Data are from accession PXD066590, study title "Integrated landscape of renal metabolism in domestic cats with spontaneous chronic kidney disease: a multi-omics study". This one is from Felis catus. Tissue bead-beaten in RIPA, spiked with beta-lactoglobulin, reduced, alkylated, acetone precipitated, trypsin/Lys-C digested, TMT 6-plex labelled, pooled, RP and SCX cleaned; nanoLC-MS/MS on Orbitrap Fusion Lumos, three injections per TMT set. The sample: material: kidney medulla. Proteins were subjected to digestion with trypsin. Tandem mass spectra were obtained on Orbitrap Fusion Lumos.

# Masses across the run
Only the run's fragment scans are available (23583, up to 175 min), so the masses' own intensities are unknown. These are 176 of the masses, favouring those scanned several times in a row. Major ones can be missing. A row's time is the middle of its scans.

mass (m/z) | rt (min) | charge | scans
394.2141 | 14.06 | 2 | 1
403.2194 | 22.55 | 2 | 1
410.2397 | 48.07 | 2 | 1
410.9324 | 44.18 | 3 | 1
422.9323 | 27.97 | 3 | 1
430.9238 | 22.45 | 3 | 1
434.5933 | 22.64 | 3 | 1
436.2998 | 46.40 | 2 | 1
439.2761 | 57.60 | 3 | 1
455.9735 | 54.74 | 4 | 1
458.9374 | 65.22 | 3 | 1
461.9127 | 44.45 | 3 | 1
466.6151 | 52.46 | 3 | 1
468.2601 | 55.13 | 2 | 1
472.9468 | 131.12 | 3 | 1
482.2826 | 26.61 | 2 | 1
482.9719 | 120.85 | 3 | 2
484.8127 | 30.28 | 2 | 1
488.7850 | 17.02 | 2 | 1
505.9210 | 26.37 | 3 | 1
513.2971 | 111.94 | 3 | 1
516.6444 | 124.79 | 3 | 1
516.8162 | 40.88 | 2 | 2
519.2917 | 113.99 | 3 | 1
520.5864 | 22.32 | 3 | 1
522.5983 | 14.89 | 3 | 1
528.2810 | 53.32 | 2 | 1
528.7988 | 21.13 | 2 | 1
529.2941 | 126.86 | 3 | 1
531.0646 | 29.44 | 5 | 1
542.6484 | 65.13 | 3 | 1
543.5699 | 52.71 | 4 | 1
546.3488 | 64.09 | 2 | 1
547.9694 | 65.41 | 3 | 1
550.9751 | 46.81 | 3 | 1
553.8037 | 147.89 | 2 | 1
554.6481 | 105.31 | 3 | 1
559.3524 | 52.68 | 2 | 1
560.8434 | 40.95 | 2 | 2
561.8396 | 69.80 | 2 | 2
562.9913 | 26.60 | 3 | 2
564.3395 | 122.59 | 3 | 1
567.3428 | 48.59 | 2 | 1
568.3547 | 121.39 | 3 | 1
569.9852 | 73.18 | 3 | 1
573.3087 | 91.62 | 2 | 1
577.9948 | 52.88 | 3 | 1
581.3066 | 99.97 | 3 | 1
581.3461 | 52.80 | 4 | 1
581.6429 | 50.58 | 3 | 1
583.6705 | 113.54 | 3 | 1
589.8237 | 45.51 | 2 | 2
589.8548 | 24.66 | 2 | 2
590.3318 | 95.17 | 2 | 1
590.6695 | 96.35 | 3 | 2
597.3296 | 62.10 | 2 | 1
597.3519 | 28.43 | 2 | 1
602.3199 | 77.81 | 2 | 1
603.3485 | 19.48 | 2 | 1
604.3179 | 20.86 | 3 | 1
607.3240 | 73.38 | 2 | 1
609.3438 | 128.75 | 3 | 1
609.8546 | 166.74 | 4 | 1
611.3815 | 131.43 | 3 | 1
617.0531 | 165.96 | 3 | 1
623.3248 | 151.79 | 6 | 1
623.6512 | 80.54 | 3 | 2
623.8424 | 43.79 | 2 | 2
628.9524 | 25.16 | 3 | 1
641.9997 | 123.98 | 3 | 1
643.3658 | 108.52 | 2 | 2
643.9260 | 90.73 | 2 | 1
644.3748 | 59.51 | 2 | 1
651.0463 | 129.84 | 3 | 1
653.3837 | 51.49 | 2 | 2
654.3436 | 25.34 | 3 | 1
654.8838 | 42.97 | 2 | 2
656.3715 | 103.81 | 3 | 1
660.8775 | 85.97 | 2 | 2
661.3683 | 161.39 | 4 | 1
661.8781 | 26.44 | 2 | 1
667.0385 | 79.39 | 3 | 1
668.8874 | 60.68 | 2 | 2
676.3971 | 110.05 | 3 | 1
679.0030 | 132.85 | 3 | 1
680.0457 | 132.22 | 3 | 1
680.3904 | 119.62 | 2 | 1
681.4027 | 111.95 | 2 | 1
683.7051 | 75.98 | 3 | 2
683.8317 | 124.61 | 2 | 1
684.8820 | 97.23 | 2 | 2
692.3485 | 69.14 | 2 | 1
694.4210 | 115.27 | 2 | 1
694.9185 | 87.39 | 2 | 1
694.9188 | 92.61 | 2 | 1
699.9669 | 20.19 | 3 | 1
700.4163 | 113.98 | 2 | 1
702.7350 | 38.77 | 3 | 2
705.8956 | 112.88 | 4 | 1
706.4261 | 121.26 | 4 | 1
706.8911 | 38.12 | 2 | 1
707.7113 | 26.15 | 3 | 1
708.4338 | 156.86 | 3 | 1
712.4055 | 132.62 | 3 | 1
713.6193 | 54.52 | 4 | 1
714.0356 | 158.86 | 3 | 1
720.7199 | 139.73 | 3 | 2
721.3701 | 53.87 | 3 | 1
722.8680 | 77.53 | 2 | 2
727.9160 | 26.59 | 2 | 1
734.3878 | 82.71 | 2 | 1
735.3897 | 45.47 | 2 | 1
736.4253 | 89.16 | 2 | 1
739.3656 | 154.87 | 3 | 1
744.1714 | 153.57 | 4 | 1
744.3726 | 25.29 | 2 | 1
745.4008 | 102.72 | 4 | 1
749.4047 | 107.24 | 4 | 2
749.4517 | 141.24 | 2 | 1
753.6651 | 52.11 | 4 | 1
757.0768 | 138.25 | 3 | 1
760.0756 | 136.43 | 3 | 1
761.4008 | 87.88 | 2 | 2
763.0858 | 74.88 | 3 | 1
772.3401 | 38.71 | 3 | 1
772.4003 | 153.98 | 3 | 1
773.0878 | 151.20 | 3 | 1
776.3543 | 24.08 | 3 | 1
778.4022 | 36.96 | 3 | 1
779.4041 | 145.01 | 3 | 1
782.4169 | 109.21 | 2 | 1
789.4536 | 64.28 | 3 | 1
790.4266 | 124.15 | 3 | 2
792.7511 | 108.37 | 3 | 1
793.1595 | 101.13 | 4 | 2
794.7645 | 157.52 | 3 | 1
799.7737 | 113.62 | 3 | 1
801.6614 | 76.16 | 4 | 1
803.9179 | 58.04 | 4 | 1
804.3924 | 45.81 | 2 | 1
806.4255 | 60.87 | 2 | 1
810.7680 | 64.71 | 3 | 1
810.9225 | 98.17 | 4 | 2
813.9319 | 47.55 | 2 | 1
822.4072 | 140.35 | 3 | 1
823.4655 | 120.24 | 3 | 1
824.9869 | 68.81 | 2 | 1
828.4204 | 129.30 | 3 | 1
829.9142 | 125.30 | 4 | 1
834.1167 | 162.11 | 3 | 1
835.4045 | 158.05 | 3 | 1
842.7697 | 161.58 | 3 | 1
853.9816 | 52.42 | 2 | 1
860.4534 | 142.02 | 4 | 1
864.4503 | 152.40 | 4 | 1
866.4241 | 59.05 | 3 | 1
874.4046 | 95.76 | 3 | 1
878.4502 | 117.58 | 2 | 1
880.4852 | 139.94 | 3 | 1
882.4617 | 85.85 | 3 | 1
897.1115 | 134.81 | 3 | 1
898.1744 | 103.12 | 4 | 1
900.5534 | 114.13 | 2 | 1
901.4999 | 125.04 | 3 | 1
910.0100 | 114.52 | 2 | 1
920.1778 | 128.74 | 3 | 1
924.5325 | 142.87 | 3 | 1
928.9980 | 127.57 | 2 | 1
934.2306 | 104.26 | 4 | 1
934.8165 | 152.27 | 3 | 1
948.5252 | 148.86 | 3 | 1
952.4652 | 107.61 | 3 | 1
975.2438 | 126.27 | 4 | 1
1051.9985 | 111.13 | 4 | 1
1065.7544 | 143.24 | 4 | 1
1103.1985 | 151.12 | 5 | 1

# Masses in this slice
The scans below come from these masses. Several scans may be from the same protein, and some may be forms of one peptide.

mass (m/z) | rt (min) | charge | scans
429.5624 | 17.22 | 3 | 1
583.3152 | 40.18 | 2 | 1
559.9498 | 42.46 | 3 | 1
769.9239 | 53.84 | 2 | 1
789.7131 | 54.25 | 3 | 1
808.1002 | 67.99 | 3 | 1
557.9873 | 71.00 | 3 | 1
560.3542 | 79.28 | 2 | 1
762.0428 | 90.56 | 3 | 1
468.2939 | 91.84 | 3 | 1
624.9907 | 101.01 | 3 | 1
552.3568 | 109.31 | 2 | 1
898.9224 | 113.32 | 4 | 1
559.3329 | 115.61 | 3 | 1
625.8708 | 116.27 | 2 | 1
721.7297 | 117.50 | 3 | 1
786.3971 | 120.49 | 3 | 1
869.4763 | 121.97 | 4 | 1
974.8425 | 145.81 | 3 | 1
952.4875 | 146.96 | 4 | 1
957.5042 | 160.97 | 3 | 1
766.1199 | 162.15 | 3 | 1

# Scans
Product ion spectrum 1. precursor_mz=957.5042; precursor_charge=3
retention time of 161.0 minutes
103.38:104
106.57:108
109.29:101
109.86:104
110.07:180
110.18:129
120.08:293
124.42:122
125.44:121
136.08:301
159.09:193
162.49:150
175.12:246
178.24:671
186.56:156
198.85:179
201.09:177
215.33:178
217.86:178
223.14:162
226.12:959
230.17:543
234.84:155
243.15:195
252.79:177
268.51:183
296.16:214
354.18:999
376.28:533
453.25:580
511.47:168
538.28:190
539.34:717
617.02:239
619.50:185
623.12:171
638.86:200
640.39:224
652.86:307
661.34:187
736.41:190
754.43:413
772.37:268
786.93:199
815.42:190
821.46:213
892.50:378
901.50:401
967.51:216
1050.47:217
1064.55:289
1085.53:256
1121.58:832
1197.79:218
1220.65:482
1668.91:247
ID: EALAQC[Carbamidomethyl]VLAEIPQQVVGYFNTYK[TMT6plex] (secure, 99%)
What each peak is:
103.38:104 unknown
106.57:108 unknown
109.29:101 unknown
109.86:104 unknown
110.07:180 unknown
110.18:129 unknown
120.08:293 F immonium
124.42:122 unknown
125.44:121 unknown
136.08:301 Y immonium
159.09:193 unknown
162.49:150 unknown
175.12:246 unknown
178.24:671 unknown
186.56:156 unknown
198.85:179 unknown
201.09:177 b2
215.33:178 unknown
217.86:178 unknown
223.14:162 unknown
226.12:959 unknown
230.17:543 tag ion
234.84:155 unknown
243.15:195 unknown
252.79:177 unknown
268.51:183 unknown
296.16:214 b3-H2O
354.18:999 int(PQQ)
376.28:533 y1
453.25:580 int(PQQV)
511.47:168 unknown
538.28:190 unknown
539.34:717 y2
617.02:239 unknown
619.50:185 unknown
623.12:171 unknown
638.86:200 unknown
640.39:224 y3
652.86:307 unknown
661.34:187 unknown
736.41:190 y4-H2O
754.43:413 y4
772.37:268 b7
786.93:199 unknown
815.42:190 unknown
821.46:213 unknown
892.50:378 unknown
901.50:401 y5
967.51:216 unknown
1050.47:217 unknown
1064.55:289 y6
1085.53:256 b10
1121.58:832 y7
1197.79:218 unknown
1220.65:482 y8
1668.91:247 unknown

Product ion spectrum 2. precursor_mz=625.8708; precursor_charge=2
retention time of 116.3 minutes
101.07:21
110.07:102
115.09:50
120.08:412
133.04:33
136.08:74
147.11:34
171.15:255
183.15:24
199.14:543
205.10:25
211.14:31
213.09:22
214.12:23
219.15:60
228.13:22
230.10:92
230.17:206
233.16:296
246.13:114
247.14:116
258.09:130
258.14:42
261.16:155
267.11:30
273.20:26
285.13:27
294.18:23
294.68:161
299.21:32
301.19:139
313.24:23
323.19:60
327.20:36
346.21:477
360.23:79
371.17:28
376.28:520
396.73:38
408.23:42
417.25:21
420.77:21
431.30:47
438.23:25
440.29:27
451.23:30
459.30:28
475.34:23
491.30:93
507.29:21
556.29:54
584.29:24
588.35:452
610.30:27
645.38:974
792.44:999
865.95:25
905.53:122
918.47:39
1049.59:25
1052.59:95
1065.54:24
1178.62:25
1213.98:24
ID: VVFIFGPDK[TMT6plex] (secure, 99%)
What each peak is:
101.07:21 unknown
110.07:102 unknown
115.09:50 unknown
120.08:412 F immonium
133.04:33 unknown
136.08:74 unknown
147.11:34 unknown
171.15:255 a2
183.15:24 unknown
199.14:543 b2
205.10:25 int(FG)
211.14:31 unknown
213.09:22 int(PD)
214.12:23 unknown
219.15:60 int(VF-CO)
228.13:22 unknown
230.10:92 unknown
230.17:206 tag ion
233.16:296 int(FI-CO)
246.13:114 unknown
247.14:116 int(VF)
258.09:130 unknown
258.14:42 unknown
261.16:155 int(FI)
267.11:30 unknown
273.20:26 unknown
285.13:27 unknown
294.18:23 unknown
294.68:161 unknown
299.21:32 unknown
301.19:139 unknown
313.24:23 unknown
323.19:60 y4(2+)
327.20:36 unknown
346.21:477 b3
360.23:79 int(VFI)
371.17:28 unknown
376.28:520 y1
396.73:38 y5(2+)
408.23:42 int(FIF)
417.25:21 unknown
420.77:21 unknown
431.30:47 a4
438.23:25 unknown
440.29:27 unknown
451.23:30 unknown
459.30:28 b4
475.34:23 unknown
491.30:93 y2
507.29:21 int(VFIF)
556.29:54 unknown
584.29:24 unknown
588.35:452 y3
610.30:27 unknown
645.38:974 y4
792.44:999 y5
865.95:25 unknown
905.53:122 y6
918.47:39 unknown
1049.59:25 unknown
1052.59:95 y7
1065.54:24 unknown
1178.62:25 unknown
1213.98:24 unknown

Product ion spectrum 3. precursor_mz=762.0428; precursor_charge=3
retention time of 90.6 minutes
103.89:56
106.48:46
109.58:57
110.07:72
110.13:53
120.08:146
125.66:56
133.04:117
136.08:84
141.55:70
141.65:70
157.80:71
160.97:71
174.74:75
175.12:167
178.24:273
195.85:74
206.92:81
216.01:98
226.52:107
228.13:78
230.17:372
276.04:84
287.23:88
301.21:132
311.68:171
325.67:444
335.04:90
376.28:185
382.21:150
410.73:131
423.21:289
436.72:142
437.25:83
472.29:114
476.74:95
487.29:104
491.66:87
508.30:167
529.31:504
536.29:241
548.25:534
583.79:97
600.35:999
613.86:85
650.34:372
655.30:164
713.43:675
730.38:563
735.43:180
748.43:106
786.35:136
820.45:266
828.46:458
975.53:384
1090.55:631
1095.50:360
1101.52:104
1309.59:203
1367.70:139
ID: REHINLGC[Carbamidomethyl]DVDFDIAGPSIR (secure, 99%)
What each peak is:
103.89:56 unknown
106.48:46 unknown
109.58:57 unknown
110.07:72 H immonium
110.13:53 unknown
120.08:146 F immonium
125.66:56 unknown
133.04:117 C(cam) immonium
136.08:84 unknown
141.55:70 unknown
141.65:70 unknown
157.80:71 unknown
160.97:71 unknown
174.74:75 unknown
175.12:167 y1
178.24:273 unknown
195.85:74 unknown
206.92:81 unknown
216.01:98 unknown
226.52:107 unknown
228.13:78 y4-NH3(2+)
230.17:372 unknown
276.04:84 unknown
287.23:88 unknown
301.21:132 unknown
311.68:171 unknown
325.67:444 b5(2+)
335.04:90 unknown
376.28:185 unknown
382.21:150 b6(2+)
410.73:131 b7(2+)
423.21:289 b3
436.72:142 unknown
437.25:83 unknown
472.29:114 y4
476.74:95 unknown
487.29:104 unknown
491.66:87 unknown
508.30:167 a4
529.31:504 y5
536.29:241 b4
548.25:534 b9(2+)
583.79:97 unknown
600.35:999 y6
613.86:85 unknown
650.34:372 b5
655.30:164 b11(2+)
713.43:675 y7
730.38:563 unknown
735.43:180 unknown
748.43:106 unknown
786.35:136 b13(2+)
820.45:266 b7
828.46:458 y8
975.53:384 y9
1090.55:631 y10
1095.50:360 b9
1101.52:104 unknown
1309.59:203 b11
1367.70:139 unknown

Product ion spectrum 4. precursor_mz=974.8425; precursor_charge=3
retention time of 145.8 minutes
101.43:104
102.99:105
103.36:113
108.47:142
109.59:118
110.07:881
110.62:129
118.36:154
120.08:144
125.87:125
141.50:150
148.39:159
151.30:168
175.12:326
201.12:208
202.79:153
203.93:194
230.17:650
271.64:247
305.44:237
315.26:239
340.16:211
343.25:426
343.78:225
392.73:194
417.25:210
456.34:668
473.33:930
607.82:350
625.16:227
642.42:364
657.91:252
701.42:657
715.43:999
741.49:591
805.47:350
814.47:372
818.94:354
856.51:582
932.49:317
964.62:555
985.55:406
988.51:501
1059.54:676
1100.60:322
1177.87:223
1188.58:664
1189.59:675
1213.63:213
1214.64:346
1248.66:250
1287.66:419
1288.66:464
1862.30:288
ID: [TMT6plex]-ILWVDENNLTAHVEAGITGQDLER (secure, 99%)
What each peak is:
101.43:104 unknown
102.99:105 unknown
103.36:113 unknown
108.47:142 unknown
109.59:118 unknown
110.07:881 H immonium
110.62:129 unknown
118.36:154 unknown
120.08:144 unknown
125.87:125 unknown
141.50:150 unknown
148.39:159 unknown
151.30:168 unknown
175.12:326 y1
201.12:208 unknown
202.79:153 unknown
203.93:194 unknown
230.17:650 tag ion
271.64:247 unknown
305.44:237 unknown
315.26:239 a1
340.16:211 unknown
343.25:426 b1
343.78:225 unknown
392.73:194 unknown
417.25:210 y3
456.34:668 b2
473.33:930 unknown
607.82:350 unknown
625.16:227 unknown
642.42:364 b3
657.91:252 unknown
701.42:657 unknown
715.43:999 unknown
741.49:591 b4
805.47:350 unknown
814.47:372 unknown
818.94:354 unknown
856.51:582 b5
932.49:317 b14(2+)
964.62:555 unknown
985.55:406 b6
988.51:501 y9
1059.54:676 y10
1100.60:322 unknown
1177.87:223 unknown
1188.58:664 y11
1189.59:675 y11+i
1213.63:213 b8
1214.64:346 unknown
1248.66:250 unknown
1287.66:419 y12
1288.66:464 y12+i
1862.30:288 unknown

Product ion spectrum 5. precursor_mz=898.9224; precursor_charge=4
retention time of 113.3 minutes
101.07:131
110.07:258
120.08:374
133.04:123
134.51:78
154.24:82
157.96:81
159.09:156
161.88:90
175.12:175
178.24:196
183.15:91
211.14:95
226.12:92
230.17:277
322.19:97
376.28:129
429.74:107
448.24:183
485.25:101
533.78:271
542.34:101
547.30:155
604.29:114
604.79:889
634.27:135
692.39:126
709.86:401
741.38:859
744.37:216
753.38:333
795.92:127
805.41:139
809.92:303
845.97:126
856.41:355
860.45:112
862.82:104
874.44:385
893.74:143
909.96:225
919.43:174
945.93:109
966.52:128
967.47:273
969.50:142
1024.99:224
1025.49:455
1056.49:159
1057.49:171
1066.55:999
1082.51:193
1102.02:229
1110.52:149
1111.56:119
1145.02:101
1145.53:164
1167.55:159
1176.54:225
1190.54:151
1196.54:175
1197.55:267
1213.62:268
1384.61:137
ID: [TMT6plex]-C[Carbamidomethyl]EDC[Carbamidomethyl]GK[TMT6plex]PLSIEADDNGC[Carbamidomethyl]FPLDGHVLC[Carbamidomethyl]R (secure, 99%)
What each peak is:
101.07:131 unknown
110.07:258 H immonium
120.08:374 F immonium
133.04:123 C(cam) immonium
134.51:78 unknown
154.24:82 unknown
157.96:81 unknown
159.09:156 unknown
161.88:90 unknown
175.12:175 y1
178.24:196 unknown
183.15:91 int(PL-CO)
211.14:95 int(PL)
226.12:92 unknown
230.17:277 tag ion
322.19:97 unknown
376.28:129 unknown
429.74:107 unknown
448.24:183 y3
485.25:101 y8(2+)
533.78:271 y9(2+)
542.34:101 unknown
547.30:155 y4
604.29:114 unknown
604.79:889 b6(2+)
634.27:135 b3
692.39:126 unknown
709.86:401 b8(2+)
741.38:859 y6
744.37:216 b9-H2O(2+)
753.38:333 b9(2+)
795.92:127 unknown
805.41:139 unknown
809.92:303 b10(2+)
845.97:126 unknown
856.41:355 y7
860.45:112 unknown
862.82:104 unknown
874.44:385 b11(2+)
893.74:143 unknown
909.96:225 b12(2+)
919.43:174 unknown
945.93:109 unknown
966.52:128 unknown
967.47:273 b13(2+)
969.50:142 y8
1024.99:224 b14(2+)
1025.49:455 y25(3+)
1056.49:159 unknown
1057.49:171 unknown
1066.55:999 y9
1082.51:193 unknown
1102.02:229 b16-NH3(2+)
1110.52:149 b16(2+)
1111.56:119 unknown
1145.02:101 unknown
1145.53:164 unknown
1167.55:159 unknown
1176.54:225 unknown
1190.54:151 b17(2+)
1196.54:175 unknown
1197.55:267 unknown
1213.62:268 y10
1384.61:137 unknown

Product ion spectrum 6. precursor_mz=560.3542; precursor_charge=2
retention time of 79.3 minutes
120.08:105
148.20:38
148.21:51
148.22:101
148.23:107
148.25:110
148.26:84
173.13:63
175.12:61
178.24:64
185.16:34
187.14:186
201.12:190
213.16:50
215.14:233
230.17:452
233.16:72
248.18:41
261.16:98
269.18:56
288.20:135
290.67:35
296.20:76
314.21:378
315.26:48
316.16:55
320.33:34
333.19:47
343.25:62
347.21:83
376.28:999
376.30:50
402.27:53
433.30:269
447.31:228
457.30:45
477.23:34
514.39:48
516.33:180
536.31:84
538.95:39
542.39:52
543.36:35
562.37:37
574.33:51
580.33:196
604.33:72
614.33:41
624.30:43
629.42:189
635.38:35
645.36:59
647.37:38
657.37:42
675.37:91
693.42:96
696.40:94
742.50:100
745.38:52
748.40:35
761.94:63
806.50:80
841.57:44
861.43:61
ID: TLVLLM[Oxidation]GK[TMT6plex] (secure, 99%)
What each peak is:
120.08:105 unknown
148.20:38 unknown
148.21:51 unknown
148.22:101 unknown
148.23:107 unknown
148.25:110 unknown
148.26:84 unknown
173.13:63 unknown
175.12:61 unknown
178.24:64 unknown
185.16:34 unknown
187.14:186 a2
201.12:190 unknown
213.16:50 unknown
215.14:233 b2
230.17:452 tag ion
233.16:72 unknown
248.18:41 unknown
261.16:98 unknown
269.18:56 unknown
288.20:135 unknown
290.67:35 unknown
296.20:76 b3-H2O
314.21:378 b3
315.26:48 unknown
316.16:55 unknown
320.33:34 unknown
333.19:47 unknown
343.25:62 unknown
347.21:83 y4(2+)
376.28:999 y1
376.30:50 unknown
402.27:53 unknown
433.30:269 y2
447.31:228 unknown
457.30:45 unknown
477.23:34 unknown
514.39:48 unknown
516.33:180 y3-CH4SO
536.31:84 unknown
538.95:39 unknown
542.39:52 unknown
543.36:35 unknown
562.37:37 unknown
574.33:51 unknown
580.33:196 y3
604.33:72 unknown
614.33:41 unknown
624.30:43 unknown
629.42:189 y4-CH4SO
635.38:35 unknown
645.36:59 unknown
647.37:38 unknown
657.37:42 unknown
675.37:91 unknown
693.42:96 y4
696.40:94 unknown
742.50:100 y5-CH4SO
745.38:52 unknown
748.40:35 unknown
761.94:63 unknown
806.50:80 y5
841.57:44 y6-CH4SO
861.43:61 unknown

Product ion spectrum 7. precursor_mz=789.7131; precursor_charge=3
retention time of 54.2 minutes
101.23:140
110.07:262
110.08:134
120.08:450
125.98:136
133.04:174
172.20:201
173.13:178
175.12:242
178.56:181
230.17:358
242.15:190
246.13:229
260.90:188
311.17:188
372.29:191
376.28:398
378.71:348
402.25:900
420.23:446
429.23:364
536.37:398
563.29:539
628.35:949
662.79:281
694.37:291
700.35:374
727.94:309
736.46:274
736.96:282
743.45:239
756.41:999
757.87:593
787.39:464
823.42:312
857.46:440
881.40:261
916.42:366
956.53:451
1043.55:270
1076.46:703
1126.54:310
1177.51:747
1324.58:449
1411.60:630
ID: [TMT6plex]-ATPEQTVSFTC[Carbamidomethyl]ESHGFSPR (secure, 99%)
What each peak is:
101.23:140 unknown
110.07:262 H immonium
110.08:134 unknown
120.08:450 F immonium
125.98:136 unknown
133.04:174 C(cam) immonium
172.20:201 unknown
173.13:178 unknown
175.12:242 y1
178.56:181 unknown
230.17:358 tag ion
242.15:190 unknown
246.13:229 unknown
260.90:188 unknown
311.17:188 unknown
372.29:191 unknown
376.28:398 unknown
378.71:348 unknown
402.25:900 b2
420.23:446 unknown
429.23:364 unknown
536.37:398 unknown
563.29:539 y5
628.35:949 b4
662.79:281 y11(2+)
694.37:291 unknown
700.35:374 y6
727.94:309 unknown
736.46:274 unknown
736.96:282 unknown
743.45:239 unknown
756.41:999 b5
757.87:593 unknown
787.39:464 y7
823.42:312 unknown
857.46:440 b6
881.40:261 unknown
916.42:366 y8
956.53:451 b7
1043.55:270 b8
1076.46:703 y9
1126.54:310 unknown
1177.51:747 y10
1324.58:449 y11
1411.60:630 y12

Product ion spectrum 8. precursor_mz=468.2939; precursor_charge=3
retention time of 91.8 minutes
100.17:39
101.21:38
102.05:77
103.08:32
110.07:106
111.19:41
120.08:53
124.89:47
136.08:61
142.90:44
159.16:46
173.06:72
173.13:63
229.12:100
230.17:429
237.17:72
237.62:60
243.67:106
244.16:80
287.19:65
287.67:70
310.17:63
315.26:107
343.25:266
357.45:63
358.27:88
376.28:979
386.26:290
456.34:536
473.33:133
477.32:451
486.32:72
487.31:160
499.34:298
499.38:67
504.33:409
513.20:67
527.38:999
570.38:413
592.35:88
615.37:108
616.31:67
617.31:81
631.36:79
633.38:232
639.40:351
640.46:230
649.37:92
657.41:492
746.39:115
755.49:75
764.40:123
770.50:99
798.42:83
ID: [TMT6plex]-GVLASLEQK[TMT6plex] (secure, 99%)
What each peak is:
100.17:39 unknown
101.21:38 unknown
102.05:77 E immonium
103.08:32 unknown
110.07:106 unknown
111.19:41 unknown
120.08:53 unknown
124.89:47 unknown
136.08:61 unknown
142.90:44 unknown
159.16:46 unknown
173.06:72 unknown
173.13:63 unknown
229.12:100 unknown
230.17:429 tag ion
237.17:72 unknown
237.62:60 unknown
243.67:106 unknown
244.16:80 y2-NH3(2+)
287.19:65 b1
287.67:70 unknown
310.17:63 unknown
315.26:107 unknown
343.25:266 unknown
357.45:63 unknown
358.27:88 a2
376.28:979 y1
386.26:290 b2
456.34:536 unknown
473.33:133 unknown
477.32:451 unknown
486.32:72 y2-H2O
487.31:160 y2-NH3
499.34:298 b3
499.38:67 unknown
504.33:409 y2
513.20:67 unknown
527.38:999 unknown
570.38:413 b4
592.35:88 unknown
615.37:108 y3-H2O
616.31:67 unknown
617.31:81 unknown
631.36:79 unknown
633.38:232 y3
639.40:351 b5-H2O
640.46:230 unknown
649.37:92 unknown
657.41:492 b5
746.39:115 unknown
755.49:75 unknown
764.40:123 unknown
770.50:99 b6
798.42:83 unknown

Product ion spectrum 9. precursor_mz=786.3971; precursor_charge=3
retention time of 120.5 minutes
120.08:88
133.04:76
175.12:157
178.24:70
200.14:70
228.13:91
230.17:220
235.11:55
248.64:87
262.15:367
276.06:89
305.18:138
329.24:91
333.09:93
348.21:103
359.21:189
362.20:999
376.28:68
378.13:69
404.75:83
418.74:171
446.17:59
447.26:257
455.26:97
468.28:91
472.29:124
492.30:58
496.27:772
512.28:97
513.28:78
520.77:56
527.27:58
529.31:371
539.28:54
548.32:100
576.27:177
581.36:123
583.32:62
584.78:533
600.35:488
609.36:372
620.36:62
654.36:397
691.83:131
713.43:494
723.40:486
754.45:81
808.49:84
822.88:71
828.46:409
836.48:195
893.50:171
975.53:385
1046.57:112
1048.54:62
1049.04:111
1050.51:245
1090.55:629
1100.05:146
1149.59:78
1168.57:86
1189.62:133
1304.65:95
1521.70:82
Against scan 3, the neutral mass is about 73.06 Da heavier. Recurring here: that scan's y1, y4, y5, y6, y7, y8, y9 and y10. Shifted by that mass, divided by the ion's charge: scan 3's b3 to 496.27 (b2 here), b4 to 609.36 (b3 here), b5 to 723.40 (b4 here), b5(2+) to 362.20 (b4(2+) here), b6(2+) to 418.74 (b5(2+) here).
ID: [TMT6plex]-EHINLGC[Carbamidomethyl]DVDFDIAGPSIR (secure, 99%)
What each peak is:
120.08:88 F immonium
133.04:76 C(cam) immonium
175.12:157 y1
178.24:70 unknown
200.14:70 unknown
228.13:91 y4-NH3(2+)
230.17:220 tag ion
235.11:55 unknown
248.64:87 b2(2+)
262.15:367 unknown
276.06:89 int(C[Carbamidomethyl]D)
305.18:138 b3(2+)
329.24:91 unknown
333.09:93 int(GC[Carbamidomethyl]D)
348.21:103 unknown
359.21:189 b1
362.20:999 b4(2+)
376.28:68 unknown
378.13:69 int(DFD)
404.75:83 unknown
418.74:171 b5(2+)
446.17:59 int(LGC[Carbamidomethyl]D)
447.26:257 b6(2+)
455.26:97 y4-NH3
468.28:91 a2
472.29:124 y4
492.30:58 unknown
496.27:772 b2
512.28:97 y5-NH3
513.28:78 unknown
520.77:56 unknown
527.27:58 b7(2+)
529.31:371 y5
539.28:54 unknown
548.32:100 unknown
576.27:177 b8-NH3(2+)
581.36:123 a3
583.32:62 y6-NH3
584.78:533 b8(2+)
600.35:488 y6
609.36:372 b3
620.36:62 unknown
654.36:397 unknown
691.83:131 b10(2+)
713.43:494 y7
723.40:486 b4
754.45:81 unknown
808.49:84 a5
822.88:71 b12(2+)
828.46:409 y8
836.48:195 b5
893.50:171 b6
975.53:385 y9
1046.57:112 unknown
1048.54:62 unknown
1049.04:111 unknown
1050.51:245 unknown
1090.55:629 y10
1100.05:146 unknown
1149.59:78 unknown
1168.57:86 b8
1189.62:133 y11
1304.65:95 y12
1521.70:82 y14

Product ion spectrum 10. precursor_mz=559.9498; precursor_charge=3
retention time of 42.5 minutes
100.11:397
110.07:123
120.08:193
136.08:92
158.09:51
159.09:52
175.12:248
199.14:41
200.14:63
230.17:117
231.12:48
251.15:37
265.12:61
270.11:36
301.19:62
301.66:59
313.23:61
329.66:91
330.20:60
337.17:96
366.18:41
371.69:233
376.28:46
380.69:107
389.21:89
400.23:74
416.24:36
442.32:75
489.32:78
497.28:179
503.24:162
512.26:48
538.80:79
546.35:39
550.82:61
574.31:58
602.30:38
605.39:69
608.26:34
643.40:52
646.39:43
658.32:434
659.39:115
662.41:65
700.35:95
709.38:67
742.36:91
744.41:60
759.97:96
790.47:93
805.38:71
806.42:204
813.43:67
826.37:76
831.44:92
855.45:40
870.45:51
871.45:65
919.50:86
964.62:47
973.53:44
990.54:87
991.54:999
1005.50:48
ID: HLDHVASLFPGDVDR (secure, 99%)
What each peak is:
100.11:397 unknown
110.07:123 H immonium
120.08:193 F immonium
136.08:92 unknown
158.09:51 y1-NH3
159.09:52 unknown
175.12:248 y1
199.14:41 unknown
200.14:63 unknown
230.17:117 unknown
231.12:48 unknown
251.15:37 b2
265.12:61 unknown
270.11:36 int(PGD)
301.19:62 unknown
301.66:59 b5(2+)
313.23:61 unknown
329.66:91 y6(2+)
330.20:60 unknown
337.17:96 b6(2+)
366.18:41 b3
371.69:233 b7-H2O(2+)
376.28:46 unknown
380.69:107 b7(2+)
389.21:89 y3
400.23:74 unknown
416.24:36 unknown
442.32:75 unknown
489.32:78 unknown
497.28:179 unknown
503.24:162 b4
512.26:48 unknown
538.80:79 unknown
546.35:39 unknown
550.82:61 unknown
574.31:58 a5
602.30:38 b5
605.39:69 unknown
608.26:34 unknown
643.40:52 unknown
646.39:43 unknown
658.32:434 y6
659.39:115 unknown
662.41:65 unknown
700.35:95 unknown
709.38:67 unknown
742.36:91 b7-H2O
744.41:60 unknown
759.97:96 unknown
790.47:93 unknown
805.38:71 y7
806.42:204 unknown
813.43:67 unknown
826.37:76 unknown
831.44:92 unknown
855.45:40 b8-H2O
870.45:51 unknown
871.45:65 unknown
919.50:86 unknown
964.62:47 unknown
973.53:44 unknown
990.54:87 unknown
991.54:999 unknown
1005.50:48 y9

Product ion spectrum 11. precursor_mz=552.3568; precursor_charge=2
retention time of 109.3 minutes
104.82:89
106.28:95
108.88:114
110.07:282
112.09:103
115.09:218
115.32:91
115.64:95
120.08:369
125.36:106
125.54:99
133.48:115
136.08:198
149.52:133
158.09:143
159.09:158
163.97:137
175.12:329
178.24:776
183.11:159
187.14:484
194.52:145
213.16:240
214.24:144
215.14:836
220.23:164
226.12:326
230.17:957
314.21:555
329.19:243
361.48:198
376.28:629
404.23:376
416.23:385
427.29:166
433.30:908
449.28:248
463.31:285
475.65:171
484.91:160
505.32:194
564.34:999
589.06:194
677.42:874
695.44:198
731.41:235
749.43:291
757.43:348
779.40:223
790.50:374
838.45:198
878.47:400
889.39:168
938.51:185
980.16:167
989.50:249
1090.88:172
Relative to scan 6, the neutral mass is about 15.99 Da lighter. Shared peaks include scan 6's b2, b3, y1 and y2. Moved by the same mass: that scan's y3 to 564.34, y4 to 677.42, y5 to 790.50.
ID: TLVLLMGK[TMT6plex] (secure, 99%)
What each peak is:
104.82:89 unknown
106.28:95 unknown
108.88:114 unknown
110.07:282 unknown
112.09:103 unknown
115.09:218 unknown
115.32:91 unknown
115.64:95 unknown
120.08:369 unknown
125.36:106 unknown
125.54:99 unknown
133.48:115 unknown
136.08:198 unknown
149.52:133 unknown
158.09:143 unknown
159.09:158 unknown
163.97:137 unknown
175.12:329 unknown
178.24:776 unknown
183.11:159 unknown
187.14:484 a2
194.52:145 unknown
213.16:240 unknown
214.24:144 unknown
215.14:836 b2
220.23:164 unknown
226.12:326 unknown
230.17:957 tag ion
314.21:555 b3
329.19:243 unknown
361.48:198 unknown
376.28:629 y1
404.23:376 unknown
416.23:385 unknown
427.29:166 b4
433.30:908 y2
449.28:248 unknown
463.31:285 unknown
475.65:171 unknown
484.91:160 unknown
505.32:194 unknown
564.34:999 y3
589.06:194 unknown
677.42:874 y4
695.44:198 unknown
731.41:235 unknown
749.43:291 unknown
757.43:348 unknown
779.40:223 unknown
790.50:374 y5
838.45:198 unknown
878.47:400 unknown
889.39:168 unknown
938.51:185 unknown
980.16:167 unknown
989.50:249 unknown
1090.88:172 unknown

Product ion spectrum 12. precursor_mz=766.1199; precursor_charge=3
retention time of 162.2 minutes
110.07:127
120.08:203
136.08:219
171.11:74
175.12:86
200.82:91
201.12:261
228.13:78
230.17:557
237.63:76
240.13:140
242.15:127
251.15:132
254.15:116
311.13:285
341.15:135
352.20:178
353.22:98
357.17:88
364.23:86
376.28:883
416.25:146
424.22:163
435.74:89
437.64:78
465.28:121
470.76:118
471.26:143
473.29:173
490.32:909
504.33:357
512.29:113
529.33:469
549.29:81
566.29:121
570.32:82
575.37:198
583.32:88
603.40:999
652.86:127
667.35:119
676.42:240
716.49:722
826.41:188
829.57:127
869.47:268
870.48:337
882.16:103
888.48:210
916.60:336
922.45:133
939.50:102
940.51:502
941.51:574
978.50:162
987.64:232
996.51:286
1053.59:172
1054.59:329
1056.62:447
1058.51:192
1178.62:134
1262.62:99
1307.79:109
ID: QAQLAAENLGISLASLLLNK[TMT6plex] (secure, 99%)
What each peak is:
110.07:127 unknown
120.08:203 unknown
136.08:219 unknown
171.11:74 int(LG)
175.12:86 unknown
200.82:91 unknown
201.12:261 int(IS)
228.13:78 int(NL)
230.17:557 tag ion
237.63:76 unknown
240.13:140 unknown
242.15:127 int(QL)
251.15:132 unknown
254.15:116 unknown
311.13:285 b3-NH3
341.15:135 unknown
352.20:178 unknown
353.22:98 unknown
357.17:88 int(ENL)
364.23:86 unknown
376.28:883 y1
416.25:146 unknown
424.22:163 b4-NH3
435.74:89 unknown
437.64:78 unknown
465.28:121 unknown
470.76:118 unknown
471.26:143 unknown
473.29:173 y2-NH3
490.32:909 y2
504.33:357 unknown
512.29:113 b5
529.33:469 unknown
549.29:81 unknown
566.29:121 b6-NH3
570.32:82 unknown
575.37:198 unknown
583.32:88 b6
603.40:999 y3
652.86:127 unknown
667.35:119 unknown
676.42:240 unknown
716.49:722 y4
826.41:188 b8
829.57:127 y5
869.47:268 unknown
870.48:337 unknown
882.16:103 unknown
888.48:210 unknown
916.60:336 y6
922.45:133 unknown
939.50:102 b9
940.51:502 unknown
941.51:574 unknown
978.50:162 b10-H2O
987.64:232 y7
996.51:286 b10
1053.59:172 unknown
1054.59:329 unknown
1056.62:447 unknown
1058.51:192 unknown
1178.62:134 b12-H2O
1262.62:99 unknown
1307.79:109 unknown

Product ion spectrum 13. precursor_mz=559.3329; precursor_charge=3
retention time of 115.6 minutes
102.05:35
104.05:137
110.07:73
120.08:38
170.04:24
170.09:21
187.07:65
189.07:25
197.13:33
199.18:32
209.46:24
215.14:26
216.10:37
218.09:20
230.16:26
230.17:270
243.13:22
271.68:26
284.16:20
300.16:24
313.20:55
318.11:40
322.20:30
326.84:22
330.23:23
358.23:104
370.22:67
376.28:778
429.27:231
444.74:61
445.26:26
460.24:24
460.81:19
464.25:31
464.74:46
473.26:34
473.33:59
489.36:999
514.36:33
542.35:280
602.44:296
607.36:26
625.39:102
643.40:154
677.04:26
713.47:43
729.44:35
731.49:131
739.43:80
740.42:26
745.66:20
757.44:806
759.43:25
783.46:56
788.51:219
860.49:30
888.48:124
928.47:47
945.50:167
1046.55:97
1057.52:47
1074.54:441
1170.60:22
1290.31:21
ID: [TMT6plex]-QALTNMGEILK[TMT6plex] (secure, 99%)
What each peak is:
102.05:35 E immonium
104.05:137 M immonium
110.07:73 unknown
120.08:38 unknown
170.04:24 unknown
170.09:21 unknown
187.07:65 int(GE)
189.07:25 int(MG)
197.13:33 int(LT-H2O)
199.18:32 unknown
209.46:24 unknown
215.14:26 int(LT)
216.10:37 int(TN)
218.09:20 unknown
230.16:26 unknown
230.17:270 tag ion
243.13:22 int(EI)
271.68:26 unknown
284.16:20 unknown
300.16:24 int(GEI)
313.20:55 unknown
318.11:40 int(MGE)
322.20:30 unknown
326.84:22 unknown
330.23:23 a1
358.23:104 b1
370.22:67 unknown
376.28:778 y1
429.27:231 b2
444.74:61 unknown
445.26:26 unknown
460.24:24 unknown
460.81:19 unknown
464.25:31 unknown
464.74:46 unknown
473.26:34 unknown
473.33:59 unknown
489.36:999 y2
514.36:33 a3
542.35:280 b3
602.44:296 y3
607.36:26 unknown
625.39:102 b4-H2O
643.40:154 b4
677.04:26 unknown
713.47:43 y4-H2O
729.44:35 a5
731.49:131 y4
739.43:80 b5-H2O
740.42:26 b5-NH3
745.66:20 unknown
757.44:806 b5
759.43:25 unknown
783.46:56 unknown
788.51:219 y5
860.49:30 a6
888.48:124 b6
928.47:47 b7-NH3
945.50:167 b7
1046.55:97 a8
1057.52:47 b8-NH3
1074.54:441 b8
1170.60:22 b9-NH3
1290.31:21 unknown

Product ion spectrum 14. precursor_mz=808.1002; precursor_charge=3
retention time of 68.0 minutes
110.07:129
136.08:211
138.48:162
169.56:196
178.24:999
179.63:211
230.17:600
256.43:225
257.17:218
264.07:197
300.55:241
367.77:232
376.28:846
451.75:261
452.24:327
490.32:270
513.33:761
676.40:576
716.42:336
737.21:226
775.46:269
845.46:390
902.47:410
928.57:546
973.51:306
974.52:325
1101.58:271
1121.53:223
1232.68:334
ID: unassigned

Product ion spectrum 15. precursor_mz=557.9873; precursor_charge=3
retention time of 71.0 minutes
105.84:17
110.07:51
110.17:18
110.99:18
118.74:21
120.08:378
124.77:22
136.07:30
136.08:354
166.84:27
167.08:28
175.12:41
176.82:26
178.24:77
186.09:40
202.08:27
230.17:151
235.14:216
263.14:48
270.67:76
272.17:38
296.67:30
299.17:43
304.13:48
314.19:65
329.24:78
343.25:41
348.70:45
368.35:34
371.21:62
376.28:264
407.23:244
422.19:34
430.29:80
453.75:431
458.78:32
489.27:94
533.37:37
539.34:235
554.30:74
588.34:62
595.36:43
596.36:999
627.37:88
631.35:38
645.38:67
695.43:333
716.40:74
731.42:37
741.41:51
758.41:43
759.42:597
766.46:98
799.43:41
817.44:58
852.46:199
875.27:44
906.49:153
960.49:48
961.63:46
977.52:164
ID: [TMT6plex]-VTQSNFAVGYK[TMT6plex] (secure, 99%)
What each peak is:
105.84:17 unknown
110.07:51 unknown
110.17:18 unknown
110.99:18 unknown
118.74:21 unknown
120.08:378 F immonium
124.77:22 unknown
136.07:30 unknown
136.08:354 Y immonium
166.84:27 unknown
167.08:28 unknown
175.12:41 unknown
176.82:26 unknown
178.24:77 unknown
186.09:40 unknown
202.08:27 int(SN)
230.17:151 tag ion
235.14:216 unknown
263.14:48 unknown
270.67:76 unknown
272.17:38 unknown
296.67:30 unknown
299.17:43 unknown
304.13:48 unknown
314.19:65 unknown
329.24:78 b1
343.25:41 unknown
348.70:45 unknown
368.35:34 unknown
371.21:62 unknown
376.28:264 y1
407.23:244 unknown
422.19:34 unknown
430.29:80 b2
453.75:431 unknown
458.78:32 unknown
489.27:94 unknown
533.37:37 unknown
539.34:235 y2
554.30:74 unknown
588.34:62 unknown
595.36:43 unknown
596.36:999 y3
627.37:88 b4-H2O
631.35:38 unknown
645.38:67 b4
695.43:333 y4
716.40:74 unknown
731.42:37 a5
741.41:51 b5-H2O
758.41:43 unknown
759.42:597 b5
766.46:98 y5
799.43:41 unknown
817.44:58 unknown
852.46:199 unknown
875.27:44 unknown
906.49:153 b6
960.49:48 b7-NH3
961.63:46 unknown
977.52:164 b7

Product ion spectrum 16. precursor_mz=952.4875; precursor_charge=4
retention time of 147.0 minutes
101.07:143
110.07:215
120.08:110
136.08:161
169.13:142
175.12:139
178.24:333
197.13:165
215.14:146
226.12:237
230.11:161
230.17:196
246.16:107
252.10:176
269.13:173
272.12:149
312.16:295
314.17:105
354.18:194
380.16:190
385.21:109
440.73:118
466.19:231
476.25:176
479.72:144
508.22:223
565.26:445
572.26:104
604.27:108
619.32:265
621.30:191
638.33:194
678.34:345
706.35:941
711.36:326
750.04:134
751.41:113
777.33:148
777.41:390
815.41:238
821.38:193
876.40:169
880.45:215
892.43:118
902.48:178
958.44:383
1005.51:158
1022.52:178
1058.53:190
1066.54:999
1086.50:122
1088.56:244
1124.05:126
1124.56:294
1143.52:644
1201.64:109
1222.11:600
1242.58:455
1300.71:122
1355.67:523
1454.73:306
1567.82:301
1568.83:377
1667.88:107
ID: NGPQQLLEAALTQPVDPAC[Carbamidomethyl]HVLVIVGQHDSPEFAR (secure, 99%)
What each peak is:
101.07:143 Q immonium
110.07:215 H immonium
120.08:110 F immonium
136.08:161 unknown
169.13:142 int(PV-CO)
175.12:139 y1
178.24:333 unknown
197.13:165 int(PV)
215.14:146 int(LT)
226.12:237 int(PQ)
230.11:161 int(TQ)
230.17:196 unknown
246.16:107 y2
252.10:176 b3-NH3
269.13:173 b3
272.12:149 int(EAA)
312.16:295 int(PVD)
314.17:105 int(LEA)
354.18:194 int(PQQ)
380.16:190 b4-NH3
385.21:109 int(LEAA)
440.73:118 unknown
466.19:231 int(PAC[Carbamidomethyl]H)
476.25:176 unknown
479.72:144 y8(2+)
508.22:223 b5-NH3
565.26:445 int(PAC[Carbamidomethyl]HV)
572.26:104 y10(2+)
604.27:108 unknown
619.32:265 y5
621.30:191 b6-NH3
638.33:194 b6
678.34:345 y12(2+)
706.35:941 y6
711.36:326 y19(3+)
750.04:134 unknown
751.41:113 b7
777.33:148 unknown
777.41:390 unknown
815.41:238 unknown
821.38:193 y7
876.40:169 unknown
880.45:215 b8
892.43:118 unknown
902.48:178 y16(2+)
958.44:383 y8
1005.51:158 b10-NH3
1022.52:178 b10
1058.53:190 unknown
1066.54:999 y19(2+)
1086.50:122 y9
1088.56:244 unknown
1124.05:126 y20(2+)
1124.56:294 y20(2+)+i
1143.52:644 y10
1201.64:109 unknown
1222.11:600 y22(2+)
1242.58:455 y11
1300.71:122 unknown
1355.67:523 y12
1454.73:306 y13
1567.82:301 y14
1568.83:377 y14+i
1667.88:107 unknown

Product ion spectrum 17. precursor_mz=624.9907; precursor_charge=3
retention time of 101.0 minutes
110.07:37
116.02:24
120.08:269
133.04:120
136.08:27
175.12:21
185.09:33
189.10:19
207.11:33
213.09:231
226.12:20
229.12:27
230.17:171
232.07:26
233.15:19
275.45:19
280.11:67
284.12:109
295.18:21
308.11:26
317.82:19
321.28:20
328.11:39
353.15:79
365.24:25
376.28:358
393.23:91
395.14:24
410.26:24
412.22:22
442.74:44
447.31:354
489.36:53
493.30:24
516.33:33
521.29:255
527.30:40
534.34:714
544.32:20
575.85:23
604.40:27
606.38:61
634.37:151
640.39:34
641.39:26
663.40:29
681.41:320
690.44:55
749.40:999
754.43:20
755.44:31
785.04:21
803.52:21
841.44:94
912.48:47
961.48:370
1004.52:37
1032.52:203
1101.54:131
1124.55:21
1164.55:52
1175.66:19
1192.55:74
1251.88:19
ID: [TMT6plex]-YQIDPDAC[Carbamidomethyl]FSAK[TMT6plex] (secure, 99%)
What each peak is:
110.07:37 unknown
116.02:24 unknown
120.08:269 F immonium
133.04:120 C(cam) immonium
136.08:27 Y immonium
175.12:21 unknown
185.09:33 int(DP-CO)
189.10:19 unknown
207.11:33 unknown
213.09:231 int(DP)
226.12:20 unknown
229.12:27 int(ID)
230.17:171 tag ion
232.07:26 int(AC[Carbamidomethyl])
233.15:19 unknown
275.45:19 unknown
280.11:67 int(C[Carbamidomethyl]F-CO)
284.12:109 int(PDA)
295.18:21 unknown
308.11:26 int(C[Carbamidomethyl]F)
317.82:19 unknown
321.28:20 unknown
328.11:39 int(DPD)
353.15:79 unknown
365.24:25 a1
376.28:358 y1
393.23:91 b1
395.14:24 int(C[Carbamidomethyl]FS)
410.26:24 unknown
412.22:22 y5-H2O(2+)
442.74:44 unknown
447.31:354 y2
489.36:53 unknown
493.30:24 a2
516.33:33 y3-H2O
521.29:255 b2
527.30:40 unknown
534.34:714 y3
544.32:20 unknown
575.85:23 unknown
604.40:27 unknown
606.38:61 a3
634.37:151 b3
640.39:34 unknown
641.39:26 unknown
663.40:29 y4-H2O
681.41:320 y4
690.44:55 unknown
749.40:999 b4
754.43:20 unknown
755.44:31 unknown
785.04:21 unknown
803.52:21 unknown
841.44:94 y5
912.48:47 y6
961.48:370 b6
1004.52:37 a7
1032.52:203 b7
1101.54:131 unknown
1124.55:21 y8
1164.55:52 a8
1175.66:19 unknown
1192.55:74 b8
1251.88:19 unknown

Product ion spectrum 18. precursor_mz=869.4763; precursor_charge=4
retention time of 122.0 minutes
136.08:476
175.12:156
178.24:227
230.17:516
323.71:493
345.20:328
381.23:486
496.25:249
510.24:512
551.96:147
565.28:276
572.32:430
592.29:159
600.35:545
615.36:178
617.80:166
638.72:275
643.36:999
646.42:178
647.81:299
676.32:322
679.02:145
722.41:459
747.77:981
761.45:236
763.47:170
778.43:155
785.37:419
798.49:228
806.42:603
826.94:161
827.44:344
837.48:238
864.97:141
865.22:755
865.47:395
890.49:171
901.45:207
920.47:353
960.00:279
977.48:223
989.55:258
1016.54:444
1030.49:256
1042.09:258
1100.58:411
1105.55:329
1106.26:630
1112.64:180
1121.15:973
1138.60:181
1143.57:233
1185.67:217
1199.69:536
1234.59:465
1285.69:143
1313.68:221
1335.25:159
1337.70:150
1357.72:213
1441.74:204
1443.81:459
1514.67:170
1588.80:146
ID: [TMT6plex]-DINAYNGQEPTEK[TMT6plex]LPFPIIDDK[TMT6plex]NR (secure, 99%)
What each peak is:
136.08:476 Y immonium
175.12:156 y1
178.24:227 unknown
230.17:516 tag ion
323.71:493 y3(2+)
345.20:328 b1
381.23:486 y4(2+)
496.25:249 unknown
510.24:512 unknown
551.96:147 unknown
565.28:276 unknown
572.32:430 b3
592.29:159 unknown
600.35:545 y8(2+)
615.36:178 a4
617.80:166 unknown
638.72:275 y12(3+)
643.36:999 b4
646.42:178 y3
647.81:299 unknown
676.32:322 unknown
679.02:145 unknown
722.41:459 y10(2+)
747.77:981 y15(3+)
761.45:236 y4
763.47:170 unknown
778.43:155 a5
785.37:419 unknown
798.49:228 int(PTEK[TMT6plex]L)
806.42:603 b5
826.94:161 unknown
827.44:344 unknown
837.48:238 unknown
864.97:141 prec-H2O(4+)
865.22:755 prec-NH3(4+)
865.47:395 prec-NH3(4+)+i
890.49:171 y19(3+)
901.45:207 unknown
920.47:353 b6
960.00:279 b13(2+)
977.48:223 b7
989.55:258 y6
1016.54:444 b14(2+)
1030.49:256 unknown
1042.09:258 unknown
1100.58:411 unknown
1105.55:329 b8
1106.26:630 unknown
1112.64:180 y15-NH3(2+)
1121.15:973 y15(2+)
1138.60:181 b16(2+)
1143.57:233 unknown
1185.67:217 y16(2+)
1199.69:536 y8
1234.59:465 b9
1285.69:143 unknown
1313.68:221 unknown
1335.25:159 unknown
1337.70:150 unknown
1357.72:213 b20(2+)
1441.74:204 unknown
1443.81:459 y10
1514.67:170 unknown
1588.80:146 unknown
Probable co-eluting peptide: [TMT6plex]-GYDYGPHFQGILEANLEGNAGR (3+, m/z 869.76): b3 565.28, b5 785.37, y9 901.45, y10 1030.49, y11 1143.57, y13 1313.68, y14 1441.74, y15 1588.80

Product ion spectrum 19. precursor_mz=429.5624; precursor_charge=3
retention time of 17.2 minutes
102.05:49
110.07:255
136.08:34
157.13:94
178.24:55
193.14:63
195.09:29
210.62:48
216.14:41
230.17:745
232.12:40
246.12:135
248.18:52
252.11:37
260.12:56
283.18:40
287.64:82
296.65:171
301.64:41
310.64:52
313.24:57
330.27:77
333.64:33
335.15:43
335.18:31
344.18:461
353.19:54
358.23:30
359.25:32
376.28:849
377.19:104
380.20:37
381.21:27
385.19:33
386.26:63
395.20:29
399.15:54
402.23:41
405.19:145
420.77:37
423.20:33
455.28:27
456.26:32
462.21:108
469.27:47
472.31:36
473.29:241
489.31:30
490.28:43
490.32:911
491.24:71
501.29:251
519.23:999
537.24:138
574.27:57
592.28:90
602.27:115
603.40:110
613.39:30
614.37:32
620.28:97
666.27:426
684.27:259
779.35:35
ID: EGVHGGM[Oxidation]INK[TMT6plex] (secure, 99%)
What each peak is:
102.05:49 a1
110.07:255 H immonium
136.08:34 unknown
157.13:94 unknown
178.24:55 unknown
193.14:63 unknown
195.09:29 int(HG)
210.62:48 unknown
216.14:41 unknown
230.17:745 tag ion
232.12:40 unknown
246.12:135 unknown
248.18:52 unknown
252.11:37 int(HGG)
260.12:56 b6-H2O(2+)
283.18:40 unknown
287.64:82 unknown
296.65:171 unknown
301.64:41 unknown
310.64:52 unknown
313.24:57 unknown
330.27:77 unknown
333.64:33 b7-H2O(2+)
335.15:43 unknown
335.18:31 unknown
344.18:461 unknown
353.19:54 unknown
358.23:30 unknown
359.25:32 y1-NH3
376.28:849 y1
377.19:104 unknown
380.20:37 unknown
381.21:27 unknown
385.19:33 unknown
386.26:63 unknown
395.20:29 a4
399.15:54 int(HGGM[Oxidation])
402.23:41 unknown
405.19:145 b4-H2O
420.77:37 unknown
423.20:33 b4
455.28:27 unknown
456.26:32 unknown
462.21:108 b5-H2O
469.27:47 unknown
472.31:36 y2-H2O
473.29:241 y2-NH3
489.31:30 unknown
490.28:43 unknown
490.32:911 y2
491.24:71 unknown
501.29:251 unknown
519.23:999 b6-H2O
537.24:138 b6
574.27:57 unknown
592.28:90 unknown
602.27:115 unknown
603.40:110 y3
613.39:30 unknown
614.37:32 unknown
620.28:97 b7-CH4SO
666.27:426 b7-H2O
684.27:259 b7
779.35:35 b8-H2O

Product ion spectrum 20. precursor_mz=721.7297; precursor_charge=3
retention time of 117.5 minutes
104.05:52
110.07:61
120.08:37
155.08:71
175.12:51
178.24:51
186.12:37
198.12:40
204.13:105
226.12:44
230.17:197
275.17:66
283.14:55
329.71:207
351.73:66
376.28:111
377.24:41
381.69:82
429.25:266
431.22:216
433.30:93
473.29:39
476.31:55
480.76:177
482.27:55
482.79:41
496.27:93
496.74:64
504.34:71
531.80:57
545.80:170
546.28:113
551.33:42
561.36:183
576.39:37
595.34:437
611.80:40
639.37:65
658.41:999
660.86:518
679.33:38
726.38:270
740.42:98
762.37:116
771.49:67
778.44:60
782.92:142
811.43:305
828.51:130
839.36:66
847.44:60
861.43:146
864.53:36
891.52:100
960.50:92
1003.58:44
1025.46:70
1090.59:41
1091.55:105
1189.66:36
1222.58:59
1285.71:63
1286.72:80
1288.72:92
ID: K[TMT6plex]DC[Carbamidomethyl]EVVMMIGLPGAGK[TMT6plex] (probable, 85%); else [TMT6plex]-KDC[Carbamidomethyl]EVVMMIGLPGAGK[TMT6plex] (outside chance, 10%)
What each peak is (top candidate):
104.05:52 M immonium
110.07:61 unknown
120.08:37 unknown
155.08:71 int(PG)
175.12:51 unknown
178.24:51 unknown
186.12:37 unknown
198.12:40 unknown
204.13:105 unknown
226.12:44 int(PGA)
230.17:197 tag ion
275.17:66 unknown
283.14:55 int(PGAG)
329.71:207 y5(2+)
351.73:66 unknown
376.28:111 y1
377.24:41 unknown
381.69:82 b4(2+)
429.25:266 unknown
431.22:216 b5(2+)
433.30:93 y2
473.29:39 b2
476.31:55 unknown
480.76:177 b6(2+)
482.27:55 unknown
482.79:41 unknown
496.27:93 unknown
496.74:64 unknown
504.34:71 y3
531.80:57 unknown
545.80:170 unknown
546.28:113 b7(2+)
551.33:42 unknown
561.36:183 y4
576.39:37 unknown
595.34:437 unknown
611.80:40 b8(2+)
639.37:65 unknown
658.41:999 y5
660.86:518 unknown
679.33:38 unknown
726.38:270 unknown
740.42:98 unknown
762.37:116 b4
771.49:67 y6
778.44:60 unknown
782.92:142 unknown
811.43:305 unknown
828.51:130 y7
839.36:66 unknown
847.44:60 unknown
861.43:146 b5
864.53:36 unknown
891.52:100 unknown
960.50:92 b6
1003.58:44 unknown
1025.46:70 unknown
1090.59:41 unknown
1091.55:105 b7
1189.66:36 unknown
1222.58:59 b8
1285.71:63 y11-NH3
1286.72:80 y11-NH3+i
1288.72:92 unknown

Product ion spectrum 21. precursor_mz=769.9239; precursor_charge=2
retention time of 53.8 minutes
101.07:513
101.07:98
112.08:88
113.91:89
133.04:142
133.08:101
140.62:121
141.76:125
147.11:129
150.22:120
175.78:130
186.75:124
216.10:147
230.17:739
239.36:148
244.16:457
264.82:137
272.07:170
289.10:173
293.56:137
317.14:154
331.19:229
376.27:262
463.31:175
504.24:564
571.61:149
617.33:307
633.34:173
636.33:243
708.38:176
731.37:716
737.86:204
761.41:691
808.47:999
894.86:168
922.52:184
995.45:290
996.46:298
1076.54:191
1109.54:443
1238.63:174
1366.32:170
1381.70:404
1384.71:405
ID: [TMT6plex]-NC[Carbamidomethyl]LNPTFSK[TMT6plex] (secure, 98%)
What each peak is:
101.07:513 unknown
101.07:98 unknown
112.08:88 unknown
113.91:89 unknown
133.04:142 C(cam) immonium
133.08:101 unknown
140.62:121 unknown
141.76:125 unknown
147.11:129 unknown
150.22:120 unknown
175.78:130 unknown
186.75:124 unknown
216.10:147 unknown
230.17:739 tag ion
239.36:148 unknown
244.16:457 unknown
264.82:137 unknown
272.07:170 unknown
289.10:173 unknown
293.56:137 unknown
317.14:154 unknown
331.19:229 unknown
376.27:262 y1
463.31:175 y2
504.24:564 b2
571.61:149 unknown
617.33:307 b3
633.34:173 unknown
636.33:243 unknown
708.38:176 unknown
731.37:716 b4
737.86:204 unknown
761.41:691 prec-NH3(2+)
808.47:999 y5
894.86:168 unknown
922.52:184 y6
995.45:290 unknown
996.46:298 unknown
1076.54:191 b7
1109.54:443 unknown
1238.63:174 unknown
1366.32:170 unknown
1381.70:404 unknown
1384.71:405 unknown

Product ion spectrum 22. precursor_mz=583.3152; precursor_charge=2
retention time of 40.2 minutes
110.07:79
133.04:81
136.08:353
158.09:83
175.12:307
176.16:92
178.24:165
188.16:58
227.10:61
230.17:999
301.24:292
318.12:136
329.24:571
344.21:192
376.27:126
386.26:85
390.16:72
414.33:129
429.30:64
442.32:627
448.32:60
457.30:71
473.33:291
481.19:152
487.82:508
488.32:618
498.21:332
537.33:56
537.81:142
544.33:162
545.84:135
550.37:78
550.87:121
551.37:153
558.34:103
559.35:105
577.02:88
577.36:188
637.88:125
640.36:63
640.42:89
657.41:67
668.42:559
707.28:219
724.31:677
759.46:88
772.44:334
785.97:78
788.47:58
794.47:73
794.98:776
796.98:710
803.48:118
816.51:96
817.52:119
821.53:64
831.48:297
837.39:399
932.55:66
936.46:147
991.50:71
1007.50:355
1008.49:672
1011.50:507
ID: [TMT6plex]-VIPEYC[Carbamidomethyl]R (probable, 95%)
What each peak is:
110.07:79 unknown
133.04:81 C(cam) immonium
136.08:353 Y immonium
158.09:83 y1-NH3
175.12:307 y1
176.16:92 unknown
178.24:165 unknown
188.16:58 unknown
227.10:61 unknown
230.17:999 tag ion
301.24:292 a1
318.12:136 y2-NH3
329.24:571 b1
344.21:192 unknown
376.27:126 unknown
386.26:85 unknown
390.16:72 int(PEY)
414.33:129 a2
429.30:64 unknown
442.32:627 b2
448.32:60 unknown
457.30:71 unknown
473.33:291 unknown
481.19:152 y3-NH3
487.82:508 unknown
488.32:618 unknown
498.21:332 y3
537.33:56 unknown
537.81:142 unknown
544.33:162 unknown
545.84:135 unknown
550.37:78 unknown
550.87:121 unknown
551.37:153 unknown
558.34:103 unknown
559.35:105 unknown
577.02:88 unknown
577.36:188 unknown
637.88:125 unknown
640.36:63 unknown
640.42:89 a4
657.41:67 unknown
668.42:559 b4
707.28:219 y5-NH3
724.31:677 y5
759.46:88 unknown
772.44:334 unknown
785.97:78 unknown
788.47:58 unknown
794.47:73 unknown
794.98:776 unknown
796.98:710 unknown
803.48:118 a5
816.51:96 unknown
817.52:119 unknown
821.53:64 unknown
831.48:297 b5
837.39:399 y6
932.55:66 unknown
936.46:147 unknown
991.50:71 b6
1007.50:355 unknown
1008.49:672 unknown
1011.50:507 unknown

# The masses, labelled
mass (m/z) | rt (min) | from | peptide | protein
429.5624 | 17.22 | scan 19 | EGVHGGM[Oxidation]INK[TMT6plex] | PFN1
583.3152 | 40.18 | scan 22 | [TMT6plex]-VIPEYC[Carbamidomethyl]R | ARCN1
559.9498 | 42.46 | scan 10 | HLDHVASLFPGDVDR | PYGL
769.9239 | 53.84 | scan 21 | [TMT6plex]-NC[Carbamidomethyl]LNPTFSK[TMT6plex] | CPNE3
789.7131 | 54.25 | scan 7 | [TMT6plex]-ATPEQTVSFTC[Carbamidomethyl]ESHGFSPR | SIRPA
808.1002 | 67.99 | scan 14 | unknown | -
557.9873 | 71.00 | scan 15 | [TMT6plex]-VTQSNFAVGYK[TMT6plex] | VDAC2
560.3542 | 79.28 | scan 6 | TLVLLM[Oxidation]GK[TMT6plex] | PFN1
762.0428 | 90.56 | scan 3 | REHINLGC[Carbamidomethyl]DVDFDIAGPSIR | VDAC2
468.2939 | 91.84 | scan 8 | [TMT6plex]-GVLASLEQK[TMT6plex] | AFAP1L2
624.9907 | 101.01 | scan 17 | [TMT6plex]-YQIDPDAC[Carbamidomethyl]FSAK[TMT6plex] | VDAC2
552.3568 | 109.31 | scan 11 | TLVLLMGK[TMT6plex] | PFN1
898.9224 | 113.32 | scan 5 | [TMT6plex]-C[Carbamidomethyl]EDC[Carbamidomethyl]GK[TMT6plex]PLSIEADDNGC[Carbamidomethyl]FPLDGHVLC[Carbamidomethyl]R | ZYX
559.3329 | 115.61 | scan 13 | [TMT6plex]-QALTNMGEILK[TMT6plex] | 2-iminobutanoate/2-iminopropanoate deaminase (A0ABI7YKF6)
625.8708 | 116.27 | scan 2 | VVFIFGPDK[TMT6plex] | PRDX6
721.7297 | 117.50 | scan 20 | K[TMT6plex]DC[Carbamidomethyl]EVVMMIGLPGAGK[TMT6plex] (site uncertain) | HNRNPU
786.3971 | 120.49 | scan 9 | [TMT6plex]-EHINLGC[Carbamidomethyl]DVDFDIAGPSIR | VDAC2
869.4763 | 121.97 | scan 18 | [TMT6plex]-DINAYNGQEPTEK[TMT6plex]LPFPIIDDK[TMT6plex]NR | PRDX6
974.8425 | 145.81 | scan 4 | [TMT6plex]-ILWVDENNLTAHVEAGITGQDLER | AGPS
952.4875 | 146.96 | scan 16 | NGPQQLLEAALTQPVDPAC[Carbamidomethyl]HVLVIVGQHDSPEFAR | AFMID
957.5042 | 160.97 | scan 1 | EALAQC[Carbamidomethyl]VLAEIPQQVVGYFNTYK[TMT6plex] | CPNE3
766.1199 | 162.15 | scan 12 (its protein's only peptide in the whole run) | QAQLAAENLGISLASLLLNK[TMT6plex] | HMBS (rests on one peptide)

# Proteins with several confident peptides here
- Scans 1 and 21: 2 peptides of C2 domain-containing protein (CPNE3, A0ABI7XRD3). These scans cover residues 53-61 and 501-523 of its 533 residues.
- Scans 2 and 18: 2 peptides of Peroxiredoxin-6 (PRDX6, A0ABI7WDJ7). These scans cover residues 85-108 and 133-141 of its 224 residues.
- Scans 3, 9, 15 and 17: 4 peptides of Non-selective voltage-gated ion channel VDAC1 (VDAC2, A0ABI8A0Q6). These scans cover residues 196-215, 240-250 and 301-312 of its 359 residues.
- Scans 6, 11 and 19: 2 peptides of Profilin (PFN1, A0ABI7ZTY4). These scans cover residues 150-167 of its 181 residues.